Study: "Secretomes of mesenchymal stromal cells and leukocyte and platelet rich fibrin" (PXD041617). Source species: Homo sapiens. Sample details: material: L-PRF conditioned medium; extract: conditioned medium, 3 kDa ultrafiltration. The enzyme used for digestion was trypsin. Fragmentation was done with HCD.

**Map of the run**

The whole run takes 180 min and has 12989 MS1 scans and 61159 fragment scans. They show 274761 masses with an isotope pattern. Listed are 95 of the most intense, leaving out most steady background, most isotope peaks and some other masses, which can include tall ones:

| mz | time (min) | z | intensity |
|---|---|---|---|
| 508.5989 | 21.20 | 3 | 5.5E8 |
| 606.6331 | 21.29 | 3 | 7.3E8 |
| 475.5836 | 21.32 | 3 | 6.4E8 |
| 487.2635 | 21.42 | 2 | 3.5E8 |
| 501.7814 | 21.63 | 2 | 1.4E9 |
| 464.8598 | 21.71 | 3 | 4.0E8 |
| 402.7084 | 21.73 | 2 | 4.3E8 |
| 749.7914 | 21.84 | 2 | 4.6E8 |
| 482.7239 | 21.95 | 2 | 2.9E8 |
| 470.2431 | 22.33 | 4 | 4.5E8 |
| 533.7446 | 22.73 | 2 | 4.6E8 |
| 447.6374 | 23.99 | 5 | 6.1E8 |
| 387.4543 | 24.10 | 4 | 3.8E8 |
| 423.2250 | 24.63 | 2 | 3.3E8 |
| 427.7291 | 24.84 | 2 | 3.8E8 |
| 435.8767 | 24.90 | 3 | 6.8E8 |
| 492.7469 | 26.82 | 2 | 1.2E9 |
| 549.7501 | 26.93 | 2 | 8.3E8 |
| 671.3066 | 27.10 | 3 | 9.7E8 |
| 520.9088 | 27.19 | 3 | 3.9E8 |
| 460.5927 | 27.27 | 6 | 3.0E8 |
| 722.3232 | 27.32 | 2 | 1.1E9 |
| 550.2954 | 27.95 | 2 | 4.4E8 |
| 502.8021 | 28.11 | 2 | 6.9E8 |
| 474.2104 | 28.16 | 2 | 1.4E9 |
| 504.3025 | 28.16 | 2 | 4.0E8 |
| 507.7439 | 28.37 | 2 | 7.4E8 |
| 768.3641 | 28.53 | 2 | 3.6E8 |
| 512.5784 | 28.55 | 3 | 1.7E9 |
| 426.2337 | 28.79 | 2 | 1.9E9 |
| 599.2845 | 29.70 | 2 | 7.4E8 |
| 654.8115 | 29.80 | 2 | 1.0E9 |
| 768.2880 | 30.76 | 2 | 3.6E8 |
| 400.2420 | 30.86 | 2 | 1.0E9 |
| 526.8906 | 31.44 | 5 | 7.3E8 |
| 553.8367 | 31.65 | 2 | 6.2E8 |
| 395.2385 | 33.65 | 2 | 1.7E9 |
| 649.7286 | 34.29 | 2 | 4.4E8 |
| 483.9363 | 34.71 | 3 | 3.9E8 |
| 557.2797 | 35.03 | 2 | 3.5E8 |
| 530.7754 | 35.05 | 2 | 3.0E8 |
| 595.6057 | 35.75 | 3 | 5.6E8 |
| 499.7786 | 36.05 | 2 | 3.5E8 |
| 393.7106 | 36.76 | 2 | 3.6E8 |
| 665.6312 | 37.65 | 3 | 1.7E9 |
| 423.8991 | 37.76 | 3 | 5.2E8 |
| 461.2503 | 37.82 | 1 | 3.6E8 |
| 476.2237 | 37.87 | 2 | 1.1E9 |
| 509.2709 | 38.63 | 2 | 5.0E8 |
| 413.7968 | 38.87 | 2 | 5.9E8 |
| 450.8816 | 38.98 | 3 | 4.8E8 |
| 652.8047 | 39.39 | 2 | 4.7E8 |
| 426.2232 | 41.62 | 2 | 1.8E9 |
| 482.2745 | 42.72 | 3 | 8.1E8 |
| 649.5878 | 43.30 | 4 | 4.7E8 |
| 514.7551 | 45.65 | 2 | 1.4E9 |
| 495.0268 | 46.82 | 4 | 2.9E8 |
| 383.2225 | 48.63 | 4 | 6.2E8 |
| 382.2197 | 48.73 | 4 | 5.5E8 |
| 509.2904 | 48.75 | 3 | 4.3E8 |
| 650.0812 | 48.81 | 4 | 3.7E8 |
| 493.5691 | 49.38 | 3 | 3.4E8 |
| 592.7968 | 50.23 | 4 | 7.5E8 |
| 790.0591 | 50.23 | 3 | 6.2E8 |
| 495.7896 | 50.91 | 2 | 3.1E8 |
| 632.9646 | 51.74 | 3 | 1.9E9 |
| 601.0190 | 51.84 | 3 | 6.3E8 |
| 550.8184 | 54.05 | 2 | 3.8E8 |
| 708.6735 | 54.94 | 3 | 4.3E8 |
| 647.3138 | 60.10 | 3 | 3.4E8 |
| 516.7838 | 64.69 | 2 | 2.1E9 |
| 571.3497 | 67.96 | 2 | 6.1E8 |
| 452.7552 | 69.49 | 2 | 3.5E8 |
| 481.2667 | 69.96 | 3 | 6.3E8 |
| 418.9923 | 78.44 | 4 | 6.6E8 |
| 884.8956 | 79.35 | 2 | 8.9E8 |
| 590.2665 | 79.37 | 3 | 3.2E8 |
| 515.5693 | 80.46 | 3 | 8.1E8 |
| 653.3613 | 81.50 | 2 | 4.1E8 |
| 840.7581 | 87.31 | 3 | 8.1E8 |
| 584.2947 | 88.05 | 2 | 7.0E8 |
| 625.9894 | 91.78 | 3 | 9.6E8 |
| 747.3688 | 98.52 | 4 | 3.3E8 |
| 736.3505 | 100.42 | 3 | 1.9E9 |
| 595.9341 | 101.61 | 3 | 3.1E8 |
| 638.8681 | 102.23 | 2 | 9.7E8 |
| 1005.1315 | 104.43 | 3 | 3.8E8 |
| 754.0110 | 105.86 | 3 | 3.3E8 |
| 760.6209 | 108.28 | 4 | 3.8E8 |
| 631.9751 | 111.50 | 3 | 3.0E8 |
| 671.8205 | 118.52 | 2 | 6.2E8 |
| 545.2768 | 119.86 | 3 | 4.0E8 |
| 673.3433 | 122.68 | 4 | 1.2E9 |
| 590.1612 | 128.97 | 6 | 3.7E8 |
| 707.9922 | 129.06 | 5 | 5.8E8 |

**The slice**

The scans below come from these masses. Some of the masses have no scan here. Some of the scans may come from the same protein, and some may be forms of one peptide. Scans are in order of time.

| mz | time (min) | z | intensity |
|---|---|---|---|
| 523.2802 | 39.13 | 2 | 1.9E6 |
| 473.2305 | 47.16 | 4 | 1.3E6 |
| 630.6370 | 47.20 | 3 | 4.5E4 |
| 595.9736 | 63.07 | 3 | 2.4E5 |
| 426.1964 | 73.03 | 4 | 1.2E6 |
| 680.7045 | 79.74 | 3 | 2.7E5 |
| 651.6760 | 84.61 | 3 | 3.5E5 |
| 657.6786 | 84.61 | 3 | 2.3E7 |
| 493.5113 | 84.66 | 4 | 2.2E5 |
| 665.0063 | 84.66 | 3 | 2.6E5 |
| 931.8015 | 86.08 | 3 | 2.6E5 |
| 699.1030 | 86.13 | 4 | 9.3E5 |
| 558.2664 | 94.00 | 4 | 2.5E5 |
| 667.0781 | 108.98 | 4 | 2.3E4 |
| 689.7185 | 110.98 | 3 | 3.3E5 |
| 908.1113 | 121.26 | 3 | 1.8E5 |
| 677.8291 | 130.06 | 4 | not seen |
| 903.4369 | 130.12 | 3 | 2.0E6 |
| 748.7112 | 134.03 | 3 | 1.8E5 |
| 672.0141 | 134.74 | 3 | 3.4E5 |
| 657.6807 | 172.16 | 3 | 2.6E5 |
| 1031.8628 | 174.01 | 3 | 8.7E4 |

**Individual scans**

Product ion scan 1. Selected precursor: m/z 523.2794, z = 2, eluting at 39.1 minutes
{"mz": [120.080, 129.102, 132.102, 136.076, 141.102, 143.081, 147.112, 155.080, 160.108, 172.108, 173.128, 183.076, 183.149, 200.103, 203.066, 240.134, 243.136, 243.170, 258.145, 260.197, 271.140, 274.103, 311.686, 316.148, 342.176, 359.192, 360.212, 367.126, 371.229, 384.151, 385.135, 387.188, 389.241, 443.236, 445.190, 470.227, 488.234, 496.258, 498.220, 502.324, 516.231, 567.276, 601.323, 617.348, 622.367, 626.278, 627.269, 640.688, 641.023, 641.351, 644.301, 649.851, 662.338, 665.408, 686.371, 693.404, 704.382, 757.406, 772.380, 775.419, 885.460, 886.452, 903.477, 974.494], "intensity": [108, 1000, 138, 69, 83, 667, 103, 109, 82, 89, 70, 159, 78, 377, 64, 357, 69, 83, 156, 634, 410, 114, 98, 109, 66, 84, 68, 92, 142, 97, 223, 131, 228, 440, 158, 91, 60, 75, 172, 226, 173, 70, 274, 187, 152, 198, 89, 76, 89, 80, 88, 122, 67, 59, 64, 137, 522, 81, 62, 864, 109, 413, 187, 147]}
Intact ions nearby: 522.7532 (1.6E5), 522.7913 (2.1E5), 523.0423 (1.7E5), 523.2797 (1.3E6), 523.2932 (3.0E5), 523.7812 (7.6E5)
Top candidate: AAQASDLEKI
Match confidence: very strong, 99%
Source protein: Transaldolase (TALDO1, P37837)
Fragment ions:
132.10	y1
143.08	b2
172.11	int(AQ-CO)
200.10	int(AQ)
203.07	int(SD)
240.13	int(EK-H2O)
243.17	y2-NH3
258.15	int(EK)
260.20	y2
271.14	b3
274.10	int(ASD)
316.15	int(SDL)
342.18	b4
371.23	y3-H2O
387.19	int(ASDL)
389.24	y3
443.24	y8-H2O++
445.19	int(SDLE)
502.32	y4
617.35	y5
686.37	y6-H2O
704.38	y6
757.41	y7-H2O
775.42	y7
885.46	y8-H2O
886.45	y8-NH3
903.48	y8

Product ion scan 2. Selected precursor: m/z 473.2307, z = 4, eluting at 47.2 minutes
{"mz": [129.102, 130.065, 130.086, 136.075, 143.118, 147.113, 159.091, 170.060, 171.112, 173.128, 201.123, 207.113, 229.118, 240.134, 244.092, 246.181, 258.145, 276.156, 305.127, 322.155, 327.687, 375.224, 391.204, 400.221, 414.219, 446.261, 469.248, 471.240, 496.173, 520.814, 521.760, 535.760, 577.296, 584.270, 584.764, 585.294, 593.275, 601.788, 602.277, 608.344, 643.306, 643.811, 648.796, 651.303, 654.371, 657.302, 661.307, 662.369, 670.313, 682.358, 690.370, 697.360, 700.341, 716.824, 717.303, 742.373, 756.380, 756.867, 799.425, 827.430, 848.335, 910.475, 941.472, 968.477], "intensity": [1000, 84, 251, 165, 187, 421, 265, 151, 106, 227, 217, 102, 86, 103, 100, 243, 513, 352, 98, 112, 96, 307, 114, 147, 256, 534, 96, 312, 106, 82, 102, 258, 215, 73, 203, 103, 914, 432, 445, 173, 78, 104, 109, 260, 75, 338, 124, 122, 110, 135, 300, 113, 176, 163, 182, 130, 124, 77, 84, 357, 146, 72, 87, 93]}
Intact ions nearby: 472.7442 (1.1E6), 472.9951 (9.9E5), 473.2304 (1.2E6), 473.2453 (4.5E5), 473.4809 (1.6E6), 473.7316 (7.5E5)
Top candidate: SFRWLHNEDQMAVEK
Match confidence: very strong, 99%
Source protein: Transaldolase (TALDO1, P37837)
Fragment ions:
129.10	y1-H2O
130.09	y1-NH3
143.12	int(AV-CO)
147.11	y1
159.09	immonium W
171.11	int(AV)
201.12	int(VE-CO)
207.11	a2
229.12	int(VE)
244.09	int(NE)
258.15	y2-H2O
276.16	y2
375.22	y3
391.20	b3
414.22	b6++
446.26	y4
471.24	b7++
535.76	b8++
584.27	b9-H2O++
584.76	b9-NH3++
593.28	b9++
648.80	b10-NH3++
657.30	b10++
690.37	b5
827.43	b6
941.47	b7

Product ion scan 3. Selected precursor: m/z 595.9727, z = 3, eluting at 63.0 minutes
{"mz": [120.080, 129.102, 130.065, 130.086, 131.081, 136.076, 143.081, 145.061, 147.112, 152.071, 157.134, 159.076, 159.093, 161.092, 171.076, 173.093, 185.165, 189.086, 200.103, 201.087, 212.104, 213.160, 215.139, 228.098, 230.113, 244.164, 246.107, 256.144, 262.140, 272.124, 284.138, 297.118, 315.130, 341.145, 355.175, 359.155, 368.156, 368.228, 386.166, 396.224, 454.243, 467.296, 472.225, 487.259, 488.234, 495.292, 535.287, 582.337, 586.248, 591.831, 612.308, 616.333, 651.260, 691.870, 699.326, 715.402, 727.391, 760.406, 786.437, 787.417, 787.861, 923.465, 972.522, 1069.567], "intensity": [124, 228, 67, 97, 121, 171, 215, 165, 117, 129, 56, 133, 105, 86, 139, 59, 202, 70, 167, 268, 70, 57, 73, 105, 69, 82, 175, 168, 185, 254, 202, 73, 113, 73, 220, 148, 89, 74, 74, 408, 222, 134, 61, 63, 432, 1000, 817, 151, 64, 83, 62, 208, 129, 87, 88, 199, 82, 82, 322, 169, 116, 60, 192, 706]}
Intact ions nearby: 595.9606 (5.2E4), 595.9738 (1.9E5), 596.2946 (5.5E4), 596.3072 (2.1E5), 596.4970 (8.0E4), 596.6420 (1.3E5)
Top candidate: SGTSAAELPWAVKPEDK
Match confidence: very strong, 99%
Source protein: Epidermal growth factor receptor substrate 15 (EPS15, P42566)
Fragment ions:
129.10	y1-H2O
130.09	y1-NH3
131.08	int(GT-CO)
143.08	int(AA)
145.06	b2
147.11	y1
159.08	int(GT)
159.09	immonium W
161.09	int(TS-CO)
171.08	int(TS-H2O)
173.09	int(AE-CO)
189.09	int(TS)
201.09	int(AE)
212.10	int(SAA-H2O)
228.10	b3-H2O
230.11	int(SAA)
246.11	b3
256.14	int(PW-CO)
262.14	y2
272.12	int(AAE)
284.14	int(PW)
315.13	b4-H2O
355.18	int(PWA)
359.16	int(SAAE)
386.17	b5-H2O
454.24	int(PWAV)
488.23	y4
535.29	y9++
582.34	int(PWAVK)
586.25	b7-H2O
591.83	y10++
616.33	y5
691.87	y12++
699.33	b8-H2O
715.40	y6
727.39	y13++
786.44	y7
972.52	y8
1069.57	y9

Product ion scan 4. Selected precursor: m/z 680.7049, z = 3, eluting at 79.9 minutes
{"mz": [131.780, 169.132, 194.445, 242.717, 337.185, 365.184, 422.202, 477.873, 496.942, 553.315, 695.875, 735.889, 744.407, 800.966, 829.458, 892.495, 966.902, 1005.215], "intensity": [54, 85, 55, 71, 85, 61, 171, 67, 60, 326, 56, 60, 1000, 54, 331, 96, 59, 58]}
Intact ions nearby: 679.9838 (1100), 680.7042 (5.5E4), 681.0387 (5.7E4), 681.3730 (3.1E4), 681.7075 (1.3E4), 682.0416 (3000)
Top candidate: EGPVGLPGIDGRPGPIGPAGAR
Match confidence: weak, 60%
Alternatives: something else [weak, 40%]
Source protein: Collagen alpha-2(I) chain (COL1A2, P08123), if the peptide is right
Fragment ions:
365.18	b4-H2O
422.20	b5-H2O
553.32	y12++
695.88	y15++
735.89	y16-NH3++
744.41	y16++
829.46	y18++
892.50	y10

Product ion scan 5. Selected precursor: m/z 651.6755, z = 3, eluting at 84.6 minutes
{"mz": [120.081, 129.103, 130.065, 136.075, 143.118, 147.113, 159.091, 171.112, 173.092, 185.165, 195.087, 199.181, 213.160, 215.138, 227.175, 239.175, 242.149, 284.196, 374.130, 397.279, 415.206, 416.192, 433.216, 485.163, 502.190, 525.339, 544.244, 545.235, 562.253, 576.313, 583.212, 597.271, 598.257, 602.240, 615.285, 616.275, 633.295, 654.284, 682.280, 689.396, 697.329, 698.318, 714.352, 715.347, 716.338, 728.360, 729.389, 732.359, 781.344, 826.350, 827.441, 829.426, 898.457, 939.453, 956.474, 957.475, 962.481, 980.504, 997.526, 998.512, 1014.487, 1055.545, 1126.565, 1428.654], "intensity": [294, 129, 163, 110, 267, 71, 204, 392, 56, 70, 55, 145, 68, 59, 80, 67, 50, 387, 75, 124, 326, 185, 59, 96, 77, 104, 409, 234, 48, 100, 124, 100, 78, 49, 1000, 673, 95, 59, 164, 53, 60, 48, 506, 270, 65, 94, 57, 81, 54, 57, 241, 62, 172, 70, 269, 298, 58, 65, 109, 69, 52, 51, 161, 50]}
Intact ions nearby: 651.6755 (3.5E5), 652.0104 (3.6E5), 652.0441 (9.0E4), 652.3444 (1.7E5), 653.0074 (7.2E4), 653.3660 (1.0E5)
Top candidate: no reliable match

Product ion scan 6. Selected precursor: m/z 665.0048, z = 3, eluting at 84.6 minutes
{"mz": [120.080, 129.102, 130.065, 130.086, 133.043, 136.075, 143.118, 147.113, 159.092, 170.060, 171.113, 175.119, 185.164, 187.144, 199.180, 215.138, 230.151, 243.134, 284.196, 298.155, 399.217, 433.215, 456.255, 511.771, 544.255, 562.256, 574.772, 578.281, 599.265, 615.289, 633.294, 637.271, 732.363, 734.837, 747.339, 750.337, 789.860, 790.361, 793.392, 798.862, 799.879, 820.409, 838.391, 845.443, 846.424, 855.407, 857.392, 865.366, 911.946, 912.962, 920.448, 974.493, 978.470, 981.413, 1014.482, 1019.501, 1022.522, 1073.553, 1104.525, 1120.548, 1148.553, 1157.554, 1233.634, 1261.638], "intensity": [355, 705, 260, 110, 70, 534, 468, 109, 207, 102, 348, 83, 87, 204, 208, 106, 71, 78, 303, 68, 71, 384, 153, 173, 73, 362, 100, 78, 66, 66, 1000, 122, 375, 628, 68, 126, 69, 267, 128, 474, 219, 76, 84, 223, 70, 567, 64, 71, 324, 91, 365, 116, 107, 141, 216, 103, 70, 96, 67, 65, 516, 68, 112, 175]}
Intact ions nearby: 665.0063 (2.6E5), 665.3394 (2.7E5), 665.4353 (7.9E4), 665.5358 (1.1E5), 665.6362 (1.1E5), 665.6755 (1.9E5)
Top candidate: AVILQGSNDVELVAEGNSR, carrying a sodium ion in place of a proton (+21.982 Da) at an undetermined site
Match confidence: strong, 90%
Source protein: Collagen alpha-2(I) chain (COL1A2, P08123)
Fragment ions:
143.12	a2
171.11	b2
175.12	y1
215.14	int(EL-CO)
243.13	int(EL)
284.20	b3
433.22	y4
562.26	y5
615.29	y6-H2O
633.29	y6
732.36	y7
734.84	y14++
789.86	y15-H2O++
798.86	y15++
845.44	y8
855.41	y16++
911.95	y17++
920.45	b9
974.49	y9
1073.55	y10
1148.55	b11
1261.64	b12

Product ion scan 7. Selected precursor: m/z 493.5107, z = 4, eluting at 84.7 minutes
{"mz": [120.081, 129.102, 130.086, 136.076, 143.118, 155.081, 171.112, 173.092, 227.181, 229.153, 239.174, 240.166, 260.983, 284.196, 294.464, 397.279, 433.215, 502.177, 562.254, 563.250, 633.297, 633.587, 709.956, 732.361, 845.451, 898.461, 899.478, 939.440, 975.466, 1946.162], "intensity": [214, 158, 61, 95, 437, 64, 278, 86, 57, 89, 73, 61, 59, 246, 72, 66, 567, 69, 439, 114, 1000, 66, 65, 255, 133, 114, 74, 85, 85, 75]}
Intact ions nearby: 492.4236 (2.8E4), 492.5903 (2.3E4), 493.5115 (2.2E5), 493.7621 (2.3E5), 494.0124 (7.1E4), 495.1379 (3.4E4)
Against scan 6, this peptide measures about 21.98 Da lighter. Recurring here: scan 6's b2, b3, y4, y5, y6, y7 and y8. Shifted by that mass: that scan's b9 to 898.46.
Top candidate: AVILQGSNDVELVAEGNSR
Match confidence: very strong, 99%
Source protein: Collagen alpha-2(I) chain (COL1A2, P08123)
Fragment ions:
143.12	a2
171.11	b2
284.20	b3
397.28	b4
433.22	y4
562.25	y5
633.30	y6
732.36	y7
845.45	y8
898.46	b9

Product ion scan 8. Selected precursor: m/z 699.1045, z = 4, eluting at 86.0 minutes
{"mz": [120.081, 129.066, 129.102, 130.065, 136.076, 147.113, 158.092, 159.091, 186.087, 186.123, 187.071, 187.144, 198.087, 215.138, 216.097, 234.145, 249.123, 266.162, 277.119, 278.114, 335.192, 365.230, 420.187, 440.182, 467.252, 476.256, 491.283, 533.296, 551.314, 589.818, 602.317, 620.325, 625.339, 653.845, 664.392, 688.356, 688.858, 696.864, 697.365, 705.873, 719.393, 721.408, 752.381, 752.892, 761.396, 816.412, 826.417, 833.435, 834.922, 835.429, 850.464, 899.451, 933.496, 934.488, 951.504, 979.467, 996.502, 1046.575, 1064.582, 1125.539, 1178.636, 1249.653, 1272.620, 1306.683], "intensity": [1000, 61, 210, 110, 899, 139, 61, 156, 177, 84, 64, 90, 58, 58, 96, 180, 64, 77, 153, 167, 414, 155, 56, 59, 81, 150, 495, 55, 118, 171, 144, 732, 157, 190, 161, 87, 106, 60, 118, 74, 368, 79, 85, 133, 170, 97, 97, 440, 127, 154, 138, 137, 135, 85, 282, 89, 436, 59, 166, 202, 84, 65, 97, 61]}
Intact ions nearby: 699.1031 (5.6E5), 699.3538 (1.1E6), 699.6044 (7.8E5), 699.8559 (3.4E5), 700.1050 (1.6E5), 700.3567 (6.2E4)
Top candidate: KHVWLGETINAGSQFEYNVEGVTSK
Match confidence: very strong, 99%
Source protein: Collagen alpha-2(I) chain (COL1A2, P08123)
Fragment ions:
120.08	immonium F
129.07	int(AG)
129.10	y1-H2O
136.08	immonium Y
147.11	y1
158.09	int(NA-CO)
159.09	immonium W
186.09	int(NA)
187.07	int(GE)
187.14	int(TI-CO)
198.09	int(SQ-H2O)
215.14	int(TI)
216.10	int(SQ)
234.15	y2
249.12	int(FE-CO)
266.16	b2
277.12	int(FE)
278.11	int(YN)
335.19	y3
365.23	b3
420.19	int(GSQF)
440.18	int(FEY)
467.25	b8-H2O++
476.26	b8++
491.28	y5
533.30	b4-H2O
551.31	b4
589.82	b10++
602.32	y6-H2O
620.33	y6
625.34	b11++
653.85	b12++
664.39	b5
688.36	b13-H2O++
688.86	b13-NH3++
697.37	b13++
719.39	y7
721.41	b6
752.38	b14-H2O++
752.89	b14-NH3++
761.40	b14++
816.41	y8-NH3
826.42	b15-NH3++
833.44	y8
834.92	b15++
835.43	b15++ isotope
850.46	b7
899.45	b16++
933.50	b8-H2O
934.49	b8-NH3
951.50	b8
979.47	y9-NH3
996.50	y9
1046.58	b9-H2O
1064.58	b9
1125.54	y10
1178.64	b10
1249.65	b11
1272.62	y11
1306.68	b12

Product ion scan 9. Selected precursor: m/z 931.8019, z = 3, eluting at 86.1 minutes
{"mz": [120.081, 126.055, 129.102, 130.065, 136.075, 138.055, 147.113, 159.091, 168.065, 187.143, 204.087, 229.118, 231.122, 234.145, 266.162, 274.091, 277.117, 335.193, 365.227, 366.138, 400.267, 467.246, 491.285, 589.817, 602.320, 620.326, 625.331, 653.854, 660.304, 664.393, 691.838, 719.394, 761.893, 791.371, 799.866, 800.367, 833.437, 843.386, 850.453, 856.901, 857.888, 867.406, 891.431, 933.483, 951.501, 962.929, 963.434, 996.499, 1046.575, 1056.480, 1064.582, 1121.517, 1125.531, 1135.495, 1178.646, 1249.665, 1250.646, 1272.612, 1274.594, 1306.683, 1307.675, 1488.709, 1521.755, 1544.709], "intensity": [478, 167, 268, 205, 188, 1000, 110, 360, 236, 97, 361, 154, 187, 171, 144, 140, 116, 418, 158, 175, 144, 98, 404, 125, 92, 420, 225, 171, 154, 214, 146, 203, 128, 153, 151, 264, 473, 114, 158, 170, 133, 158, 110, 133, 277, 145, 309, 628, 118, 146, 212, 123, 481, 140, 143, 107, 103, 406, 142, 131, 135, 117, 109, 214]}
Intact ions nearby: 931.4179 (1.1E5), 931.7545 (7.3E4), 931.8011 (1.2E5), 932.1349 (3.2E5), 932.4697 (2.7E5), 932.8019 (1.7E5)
The same neutral mass as scan 8, in a different charge state and at about the same time. Shared peaks include scan 8's y3, y5, y6, y7, y8, y9, y10 and y11.
Top candidate: KHVWLGETINAGSQFEYNVEGVTSK
Match confidence: very strong, 99%
Source protein: Collagen alpha-2(I) chain (COL1A2, P08123)
Fragment ions:
120.08	immonium F
129.10	y1-H2O
136.08	immonium Y
147.11	y1
159.09	immonium W
229.12	int(VE)
234.15	y2
266.16	b2
277.12	int(FE)
335.19	y3
365.23	b3
467.25	b8-H2O++
491.29	y5
589.82	b10++
602.32	y6-H2O
620.33	y6
625.33	b11++
653.85	b12++
664.39	b5
691.84	y12-H2O++
719.39	y7
799.87	y15-NH3++
800.37	y15-NH3++ isotope
833.44	y8
850.45	b7
856.90	y16-NH3++
933.48	b8-H2O
951.50	b8
996.50	y9
1046.58	b9-H2O
1056.48	y20-H2O++
1064.58	b9
1125.53	y10
1178.65	b10
1249.67	b11
1272.61	y11
1306.68	b12
1307.68	b12 isotope
1521.76	b14
1544.71	y14

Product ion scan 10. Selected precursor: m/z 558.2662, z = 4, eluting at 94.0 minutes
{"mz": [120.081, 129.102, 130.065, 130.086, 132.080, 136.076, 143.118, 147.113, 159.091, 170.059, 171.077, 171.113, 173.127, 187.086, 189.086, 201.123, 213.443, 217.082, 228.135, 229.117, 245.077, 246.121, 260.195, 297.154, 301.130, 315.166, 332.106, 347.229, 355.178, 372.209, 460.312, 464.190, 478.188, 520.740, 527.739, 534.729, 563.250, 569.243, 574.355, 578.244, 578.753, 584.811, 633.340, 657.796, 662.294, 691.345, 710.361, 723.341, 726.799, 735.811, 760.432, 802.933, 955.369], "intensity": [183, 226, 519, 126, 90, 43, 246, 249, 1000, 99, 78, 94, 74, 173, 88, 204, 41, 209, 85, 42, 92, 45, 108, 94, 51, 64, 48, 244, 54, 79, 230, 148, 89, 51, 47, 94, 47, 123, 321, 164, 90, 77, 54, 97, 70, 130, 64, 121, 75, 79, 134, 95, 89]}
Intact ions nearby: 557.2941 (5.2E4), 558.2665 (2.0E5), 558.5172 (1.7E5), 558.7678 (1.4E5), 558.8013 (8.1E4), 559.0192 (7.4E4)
Top candidate: unknown

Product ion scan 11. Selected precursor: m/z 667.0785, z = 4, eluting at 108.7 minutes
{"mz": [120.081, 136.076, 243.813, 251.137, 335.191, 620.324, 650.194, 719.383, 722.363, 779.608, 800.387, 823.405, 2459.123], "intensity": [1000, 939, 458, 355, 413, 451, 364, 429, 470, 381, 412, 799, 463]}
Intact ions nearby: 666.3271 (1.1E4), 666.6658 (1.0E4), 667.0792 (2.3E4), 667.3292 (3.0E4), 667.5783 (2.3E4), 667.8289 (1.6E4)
Against scan 9, this peptide measures about 128.10 Da lighter. Shared peaks include that scan's y3, y6 and y7. Moved by the same mass: that scan's b7 to 722.36 (b6 here), b8 to 823.41 (b7 here).
Top candidate: HVWLGETINAGSQFEYNVEGVTSK
Match confidence: weak, 60%
Alternatives: something else [weak, 40%]
Source protein: Collagen alpha-2(I) chain (COL1A2, P08123), if the peptide is right
Fragment ions:
120.08	immonium F
136.08	immonium Y
335.19	y3
620.32	y6
719.38	y7
722.36	b6
823.41	b7

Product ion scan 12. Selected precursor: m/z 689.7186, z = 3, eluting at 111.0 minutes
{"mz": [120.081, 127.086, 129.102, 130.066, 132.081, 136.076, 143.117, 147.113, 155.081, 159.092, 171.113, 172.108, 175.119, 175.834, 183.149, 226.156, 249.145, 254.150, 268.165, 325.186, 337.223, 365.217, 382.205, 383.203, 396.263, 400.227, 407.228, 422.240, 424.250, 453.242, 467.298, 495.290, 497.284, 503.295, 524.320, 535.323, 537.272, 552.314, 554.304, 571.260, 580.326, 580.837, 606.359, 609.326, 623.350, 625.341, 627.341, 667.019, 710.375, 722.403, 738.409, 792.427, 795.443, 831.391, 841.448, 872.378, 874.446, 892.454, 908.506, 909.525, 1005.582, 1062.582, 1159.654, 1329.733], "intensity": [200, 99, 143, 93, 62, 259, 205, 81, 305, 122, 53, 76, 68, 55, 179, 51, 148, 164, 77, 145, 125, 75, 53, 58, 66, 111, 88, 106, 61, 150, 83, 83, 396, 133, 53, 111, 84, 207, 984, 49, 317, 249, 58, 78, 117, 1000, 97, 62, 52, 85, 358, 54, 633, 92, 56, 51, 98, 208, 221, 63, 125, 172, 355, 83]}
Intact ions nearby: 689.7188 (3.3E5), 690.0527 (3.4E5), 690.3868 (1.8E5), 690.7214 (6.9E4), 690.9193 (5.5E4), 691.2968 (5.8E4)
Top candidate: GLPGVAGAVGEPGPLGIAGPPGAR
Match confidence: very strong, 99%
Source protein: Collagen alpha-2(I) chain (COL1A2, P08123)
Fragment ions:
127.09	int(PG-CO)
143.12	a2
155.08	int(PG)
171.11	b2
175.12	y1
249.15	y5++
254.15	int(PGV)
268.17	b3
325.19	b4
365.22	int(PGPL)
382.21	int(PGVAG)
383.20	y4-NH3
396.26	a5
400.23	y4
422.24	int(PGPLG)
424.25	b5
453.24	int(PGVAGA)
467.30	a6
495.29	b6
497.28	y5
503.30	y11++
524.32	a7
535.32	int(PGPLGI)
537.27	y6-NH3
552.31	b7
554.30	y6
580.33	y13++
623.35	b8
625.34	y7
795.44	y9
1005.58	y11
1159.65	y13

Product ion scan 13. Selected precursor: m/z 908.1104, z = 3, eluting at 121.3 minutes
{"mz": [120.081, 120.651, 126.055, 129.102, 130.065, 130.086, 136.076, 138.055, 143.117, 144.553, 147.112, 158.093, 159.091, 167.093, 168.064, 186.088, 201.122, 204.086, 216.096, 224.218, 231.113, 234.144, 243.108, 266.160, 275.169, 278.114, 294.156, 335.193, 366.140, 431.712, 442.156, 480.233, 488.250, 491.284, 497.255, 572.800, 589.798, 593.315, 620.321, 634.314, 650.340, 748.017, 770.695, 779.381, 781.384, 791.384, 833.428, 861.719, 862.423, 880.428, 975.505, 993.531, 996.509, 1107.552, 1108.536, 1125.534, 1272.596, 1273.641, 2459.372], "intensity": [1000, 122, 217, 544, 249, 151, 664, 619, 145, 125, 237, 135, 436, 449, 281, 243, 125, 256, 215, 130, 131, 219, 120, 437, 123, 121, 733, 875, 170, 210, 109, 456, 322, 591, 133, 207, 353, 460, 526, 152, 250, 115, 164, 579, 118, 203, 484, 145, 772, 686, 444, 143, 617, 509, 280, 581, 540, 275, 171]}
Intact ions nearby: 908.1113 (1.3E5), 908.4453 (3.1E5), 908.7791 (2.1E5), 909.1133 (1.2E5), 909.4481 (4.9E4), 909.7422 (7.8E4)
Against scan 9, this peptide measures about 71.07 Da lighter. Shared peaks include that scan's y2, y3, y5, y6, y8, y9, y10 and y11. Moved by the same mass: that scan's b3 to 294.16 (b2 here), b5 to 593.32 (b4 here), b7 to 779.38 (b6 here), b8 to 880.43 (b7 here), b10 to 1107.55 (b9 here).
Top candidate: H[+57.0215]VWLGETINAGSQFEYNVEGVTSK
Match confidence: weak, 50%
Alternatives: [+57.0215]-HVWLGETINAGSQFEYNVEGVTSK [very weak, 20%]; something else [very weak, 30%]
The site of the modification is ambiguous.
Source protein: Collagen alpha-2(I) chain (COL1A2, P08123), if the peptide is right
Fragment ions for the first candidate:
120.08	immonium F
129.10	y1-H2O
130.09	y1-NH3
136.08	immonium Y
147.11	y1
158.09	int(NA-CO)
159.09	immonium W
167.09	a1
186.09	int(NA)
201.12	int(VT)
216.10	int(SQ)
234.14	y2
243.11	int(NAG)
266.16	a2
278.11	int(YN)
294.16	b2
335.19	y3
431.71	b7-H2O++
480.23	b3
488.25	b8-H2O++
491.28	y5
497.26	b8++
589.80	b10++
593.32	b4
620.32	y6
650.34	b5
779.38	b6
833.43	y8
862.42	b7-H2O
880.43	b7
975.51	b8-H2O
996.51	y9
1107.55	b9
1125.53	y10
1272.60	y11

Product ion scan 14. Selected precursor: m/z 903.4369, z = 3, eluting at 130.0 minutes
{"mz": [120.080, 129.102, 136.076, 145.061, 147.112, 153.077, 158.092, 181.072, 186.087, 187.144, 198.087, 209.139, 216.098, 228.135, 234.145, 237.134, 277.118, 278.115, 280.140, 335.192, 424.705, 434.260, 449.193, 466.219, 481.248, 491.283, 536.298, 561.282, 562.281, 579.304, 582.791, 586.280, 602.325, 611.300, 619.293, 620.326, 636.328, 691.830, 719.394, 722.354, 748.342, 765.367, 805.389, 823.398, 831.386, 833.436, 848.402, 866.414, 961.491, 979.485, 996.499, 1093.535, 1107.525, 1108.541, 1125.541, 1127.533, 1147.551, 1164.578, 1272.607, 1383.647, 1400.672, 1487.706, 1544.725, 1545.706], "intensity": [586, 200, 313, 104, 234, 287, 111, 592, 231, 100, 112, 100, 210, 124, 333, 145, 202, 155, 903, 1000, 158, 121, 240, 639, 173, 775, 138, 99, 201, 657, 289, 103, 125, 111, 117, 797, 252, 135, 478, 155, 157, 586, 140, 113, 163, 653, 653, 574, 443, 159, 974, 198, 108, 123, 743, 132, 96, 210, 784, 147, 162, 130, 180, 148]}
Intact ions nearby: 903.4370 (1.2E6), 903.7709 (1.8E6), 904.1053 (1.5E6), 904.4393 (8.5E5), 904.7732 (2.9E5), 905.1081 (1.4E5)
Against scan 9, this peptide measures about 85.10 Da lighter. Shared peaks include that scan's y5, y6, y7, y8, y9, y10, y11 and y14. Moved by the same mass: scan 9's b2 to 181.07 (b1 here), b3 to 280.14 (b2 here), b5 to 579.30 (b4 here), b7 to 765.37 (b6 here), b8 to 866.41 (b7 here).
Top candidate: [+43.0058]-HVWLGETINAGSQFEYNVEGVTSK
Match confidence: strong, 85%
Alternatives: something else [very weak, 15%]
Source protein: Collagen alpha-2(I) chain (COL1A2, P08123)
Fragment ions:
120.08	immonium F
129.10	y1-H2O
136.08	immonium Y
145.06	int(GS)
147.11	y1
153.08	a1
158.09	int(NA-CO)
181.07	b1
186.09	int(NA)
198.09	int(SQ-H2O)
216.10	int(SQ)
228.14	int(IN)
234.15	y2
277.12	int(FE)
278.12	int(YN)
280.14	b2
335.19	y3
424.71	b7-H2O++
434.26	y4
466.22	b3
481.25	b8-H2O++
491.28	y5
579.30	b4
582.79	b10++
611.30	b11++
620.33	y6
636.33	b5
691.83	y12-H2O++
719.39	y7
765.37	b6
833.44	y8
848.40	b7-H2O
866.41	b7
961.49	b8-H2O
996.50	y9
1093.54	b9
1107.53	y10-H2O
1125.54	y10
1147.55	b10-NH3
1164.58	b10
1272.61	y11
1383.65	y12-NH3
1400.67	y12
1487.71	y13
1544.73	y14

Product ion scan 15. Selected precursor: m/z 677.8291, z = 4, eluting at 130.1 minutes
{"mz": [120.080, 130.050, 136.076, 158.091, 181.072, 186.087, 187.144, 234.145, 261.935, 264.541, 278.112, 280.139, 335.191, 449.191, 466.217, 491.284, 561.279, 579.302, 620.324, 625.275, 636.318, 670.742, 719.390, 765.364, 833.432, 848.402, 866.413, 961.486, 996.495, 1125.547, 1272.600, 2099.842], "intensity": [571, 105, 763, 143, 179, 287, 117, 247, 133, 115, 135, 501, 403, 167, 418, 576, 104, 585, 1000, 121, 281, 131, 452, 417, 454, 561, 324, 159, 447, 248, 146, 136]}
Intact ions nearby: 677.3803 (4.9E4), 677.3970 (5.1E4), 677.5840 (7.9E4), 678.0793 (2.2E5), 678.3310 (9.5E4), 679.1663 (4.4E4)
The same neutral mass as scan 14, at another charge and at about the same time. Shared peaks include scan 14's y3, y5, y6, y7, y8, y9, y10 and y11.
Top candidate: [+43.0058]-HVWLGETINAGSQFEYNVEGVTSK
Match confidence: strong, 90%
Source protein: Collagen alpha-2(I) chain (COL1A2, P08123)
Fragment ions:
120.08	immonium F
136.08	immonium Y
158.09	int(NA-CO)
181.07	b1
186.09	int(NA)
234.15	y2
278.11	int(YN)
280.14	b2
335.19	y3
466.22	b3
491.28	y5
579.30	b4
620.32	y6
636.32	b5
719.39	y7
765.36	b6
833.43	y8
848.40	b7-H2O
866.41	b7
961.49	b8-H2O
996.50	y9
1125.55	y10
1272.60	y11

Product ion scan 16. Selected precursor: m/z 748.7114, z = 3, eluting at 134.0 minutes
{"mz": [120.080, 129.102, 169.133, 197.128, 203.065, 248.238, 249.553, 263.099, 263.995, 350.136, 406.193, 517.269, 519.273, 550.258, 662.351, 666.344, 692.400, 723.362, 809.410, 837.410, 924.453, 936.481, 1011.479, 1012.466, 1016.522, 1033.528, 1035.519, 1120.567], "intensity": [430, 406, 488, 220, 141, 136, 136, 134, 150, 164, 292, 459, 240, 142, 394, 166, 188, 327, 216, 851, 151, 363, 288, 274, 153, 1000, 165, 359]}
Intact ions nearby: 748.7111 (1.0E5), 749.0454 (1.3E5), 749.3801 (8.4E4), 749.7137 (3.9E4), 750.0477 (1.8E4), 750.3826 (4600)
Top candidate: AKYDAIFDSLSPVNGFLSGDK
Match confidence: very strong, 99%
Source protein: Epidermal growth factor receptor substrate 15 (EPS15, P42566)
Fragment ions:
120.08	immonium F
129.10	y1-H2O
169.13	int(PV-CO)
197.13	int(PV)
203.07	int(DS)
350.14	int(YDA)
406.19	y4
517.27	y10++
519.27	y5
662.35	b6
666.34	y6
723.36	y7
809.41	b7
837.41	y8
924.45	b8
936.48	y9
1011.48	b9
1033.53	y10
1120.57	y11

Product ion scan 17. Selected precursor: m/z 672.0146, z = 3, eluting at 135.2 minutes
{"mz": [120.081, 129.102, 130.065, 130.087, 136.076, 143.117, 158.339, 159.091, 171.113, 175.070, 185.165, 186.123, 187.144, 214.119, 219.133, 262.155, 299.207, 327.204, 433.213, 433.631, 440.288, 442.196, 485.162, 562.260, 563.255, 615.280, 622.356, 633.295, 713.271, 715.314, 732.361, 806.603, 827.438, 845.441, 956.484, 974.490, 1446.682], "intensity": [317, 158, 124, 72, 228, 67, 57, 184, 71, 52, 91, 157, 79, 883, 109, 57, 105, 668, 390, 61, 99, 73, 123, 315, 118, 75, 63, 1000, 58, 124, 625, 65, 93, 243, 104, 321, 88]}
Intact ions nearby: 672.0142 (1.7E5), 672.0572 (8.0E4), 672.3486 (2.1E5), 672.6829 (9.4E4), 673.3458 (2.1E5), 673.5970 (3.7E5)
Relative to scan 7, the neutral mass is about 43.01 Da heavier. Shared peaks include scan 7's y4, y5, y6, y7 and y8. Shifted by that mass: scan 7's b2 to 214.12, b3 to 327.20, b4 to 440.29.
Top candidate: [+43.0058]-AVILQGSNDVELVAEGNSR
Match confidence: strong, 85%
Alternatives: something else [very weak, 15%]
Source protein: Collagen alpha-2(I) chain (COL1A2, P08123)
Fragment ions:
143.12	int(VA-CO)
171.11	int(VA)
186.12	a2
214.12	b2
262.16	y2
299.21	a3
327.20	b3
433.21	y4
440.29	b4
562.26	y5
615.28	y6-H2O
633.30	y6
732.36	y7
827.44	y8-H2O
845.44	y8
956.48	y9-H2O
974.49	y9
1446.68	y14

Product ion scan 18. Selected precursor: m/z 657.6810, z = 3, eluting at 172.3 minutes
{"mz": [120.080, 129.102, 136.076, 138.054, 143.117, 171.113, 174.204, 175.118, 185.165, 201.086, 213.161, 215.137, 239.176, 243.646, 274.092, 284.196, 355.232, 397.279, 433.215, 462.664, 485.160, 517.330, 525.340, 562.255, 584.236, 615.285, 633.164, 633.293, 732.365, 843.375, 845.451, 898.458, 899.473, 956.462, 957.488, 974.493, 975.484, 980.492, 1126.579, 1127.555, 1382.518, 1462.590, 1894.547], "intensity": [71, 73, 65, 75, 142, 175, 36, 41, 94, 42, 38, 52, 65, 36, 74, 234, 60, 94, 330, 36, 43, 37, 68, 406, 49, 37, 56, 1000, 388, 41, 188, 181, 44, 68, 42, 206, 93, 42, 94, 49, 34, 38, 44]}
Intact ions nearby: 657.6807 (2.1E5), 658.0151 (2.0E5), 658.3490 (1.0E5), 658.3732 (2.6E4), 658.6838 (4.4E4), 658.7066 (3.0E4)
The same neutral mass as scan 7, in a different charge state, but 88 min later. Recurring here: scan 7's b3, b4, b9, y4, y5, y6, y7 and y8.
Top candidate: AVILQGSNDVELVAEGNSR
Match confidence: very strong, 99%
Source protein: Collagen alpha-2(I) chain (COL1A2, P08123)
Fragment ions:
143.12	a2
171.11	b2
175.12	y1
185.17	int(VI-CO)
201.09	int(AE)
213.16	int(VI)
284.20	b3
355.23	int(ILQ)
397.28	b4
433.22	y4
525.34	b5
562.26	y5
615.29	y6-H2O
633.29	y6
732.37	y7
845.45	y8
898.46	b9
956.46	y9-H2O
974.49	y9
980.49	b10-NH3
1126.58	b11

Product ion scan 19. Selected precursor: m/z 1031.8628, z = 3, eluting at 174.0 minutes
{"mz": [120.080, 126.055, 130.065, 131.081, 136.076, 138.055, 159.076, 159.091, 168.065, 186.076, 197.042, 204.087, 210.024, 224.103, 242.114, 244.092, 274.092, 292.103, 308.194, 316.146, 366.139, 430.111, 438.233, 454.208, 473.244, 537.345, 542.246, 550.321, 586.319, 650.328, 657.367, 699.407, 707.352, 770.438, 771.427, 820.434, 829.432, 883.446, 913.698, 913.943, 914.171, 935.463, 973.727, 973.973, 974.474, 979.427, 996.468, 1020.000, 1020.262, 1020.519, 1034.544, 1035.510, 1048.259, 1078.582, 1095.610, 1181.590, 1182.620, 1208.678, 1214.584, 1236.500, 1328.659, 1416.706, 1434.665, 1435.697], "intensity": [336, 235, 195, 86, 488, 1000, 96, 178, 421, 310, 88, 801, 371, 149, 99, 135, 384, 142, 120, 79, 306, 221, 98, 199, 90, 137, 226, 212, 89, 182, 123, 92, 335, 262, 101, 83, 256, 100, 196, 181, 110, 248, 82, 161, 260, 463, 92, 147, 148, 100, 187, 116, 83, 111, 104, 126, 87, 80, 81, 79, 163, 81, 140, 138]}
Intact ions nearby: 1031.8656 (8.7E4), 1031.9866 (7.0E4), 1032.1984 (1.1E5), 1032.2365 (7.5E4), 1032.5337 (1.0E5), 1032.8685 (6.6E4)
Top candidate: LPFLDIAPLDIGGADQEFFVDIGPVC[+57.0215]FK
Match confidence: strong, 90%
Source protein: Collagen alpha-2(I) chain (COL1A2, P08123)
Fragment ions:
120.08	immonium F
454.21	y3
586.32	b5
650.33	y5
699.41	b6
707.35	y6
770.44	b7
820.43	y7
935.46	y8
1095.61	b10
1181.59	y10
1208.68	b11
1328.66	y11

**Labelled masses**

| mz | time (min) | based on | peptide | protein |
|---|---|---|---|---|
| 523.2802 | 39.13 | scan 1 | AAQASDLEKI | TALDO1 |
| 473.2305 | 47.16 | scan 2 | SFRWLHNEDQMAVEK | TALDO1 |
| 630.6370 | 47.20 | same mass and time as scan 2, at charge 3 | SFRWLHNEDQMAVEK | TALDO1 |
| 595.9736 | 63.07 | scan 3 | SGTSAAELPWAVKPEDK | EPS15 |
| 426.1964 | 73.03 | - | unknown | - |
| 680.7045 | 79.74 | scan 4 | EGPVGLPGIDGRPGPIGPAGAR (uncertain) | COL1A2, if the peptide is right |
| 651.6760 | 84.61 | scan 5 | unknown | - |
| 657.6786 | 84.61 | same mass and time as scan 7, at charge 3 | AVILQGSNDVELVAEGNSR | COL1A2 |
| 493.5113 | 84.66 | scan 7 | AVILQGSNDVELVAEGNSR | COL1A2 |
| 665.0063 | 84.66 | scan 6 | AVILQGSNDVELVAEGNSR with a sodium ion in place of a proton (+21.982 Da) (unlocalised) | COL1A2 |
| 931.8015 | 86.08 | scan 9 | KHVWLGETINAGSQFEYNVEGVTSK | COL1A2 |
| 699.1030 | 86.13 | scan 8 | KHVWLGETINAGSQFEYNVEGVTSK | COL1A2 |
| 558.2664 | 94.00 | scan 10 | unknown | - |
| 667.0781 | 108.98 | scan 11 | HVWLGETINAGSQFEYNVEGVTSK (uncertain) | COL1A2, if the peptide is right |
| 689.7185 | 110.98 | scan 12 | GLPGVAGAVGEPGPLGIAGPPGAR | COL1A2 |
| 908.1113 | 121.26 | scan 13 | H[+57.0215]VWLGETINAGSQFEYNVEGVTSK (uncertain) | COL1A2, if the peptide is right |
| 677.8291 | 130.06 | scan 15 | [+43.0058]-HVWLGETINAGSQFEYNVEGVTSK | COL1A2 |
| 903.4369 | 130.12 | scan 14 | [+43.0058]-HVWLGETINAGSQFEYNVEGVTSK | COL1A2 |
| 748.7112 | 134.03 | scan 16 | AKYDAIFDSLSPVNGFLSGDK | EPS15 |
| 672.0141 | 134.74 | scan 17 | [+43.0058]-AVILQGSNDVELVAEGNSR | COL1A2 |
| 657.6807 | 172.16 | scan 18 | AVILQGSNDVELVAEGNSR | COL1A2 |
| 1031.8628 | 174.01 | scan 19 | LPFLDIAPLDIGGADQEFFVDIGPVC[+57.0215]FK | COL1A2 |

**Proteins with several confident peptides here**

- Scans 1 and 2: 2 peptides of Transaldolase (TALDO1, P37837). These scans cover residues 278-287 and 293-307 of its 337 residues.
- Scans 3 and 16: 2 peptides of Epidermal growth factor receptor substrate 15 (EPS15, P42566). These scans cover residues 113-150 of its 896 residues.
- Scans 6, 7, 8, 9, 12, 14, 15, 17, 18 and 19: 5 peptides of Collagen alpha-2(I) chain (COL1A2, P08123). These scans cover residues 883-906, 1224-1248, 1289-1307 and 1339-1366 of its 1366 residues. Scans 4, 11 and 13 may belong here too.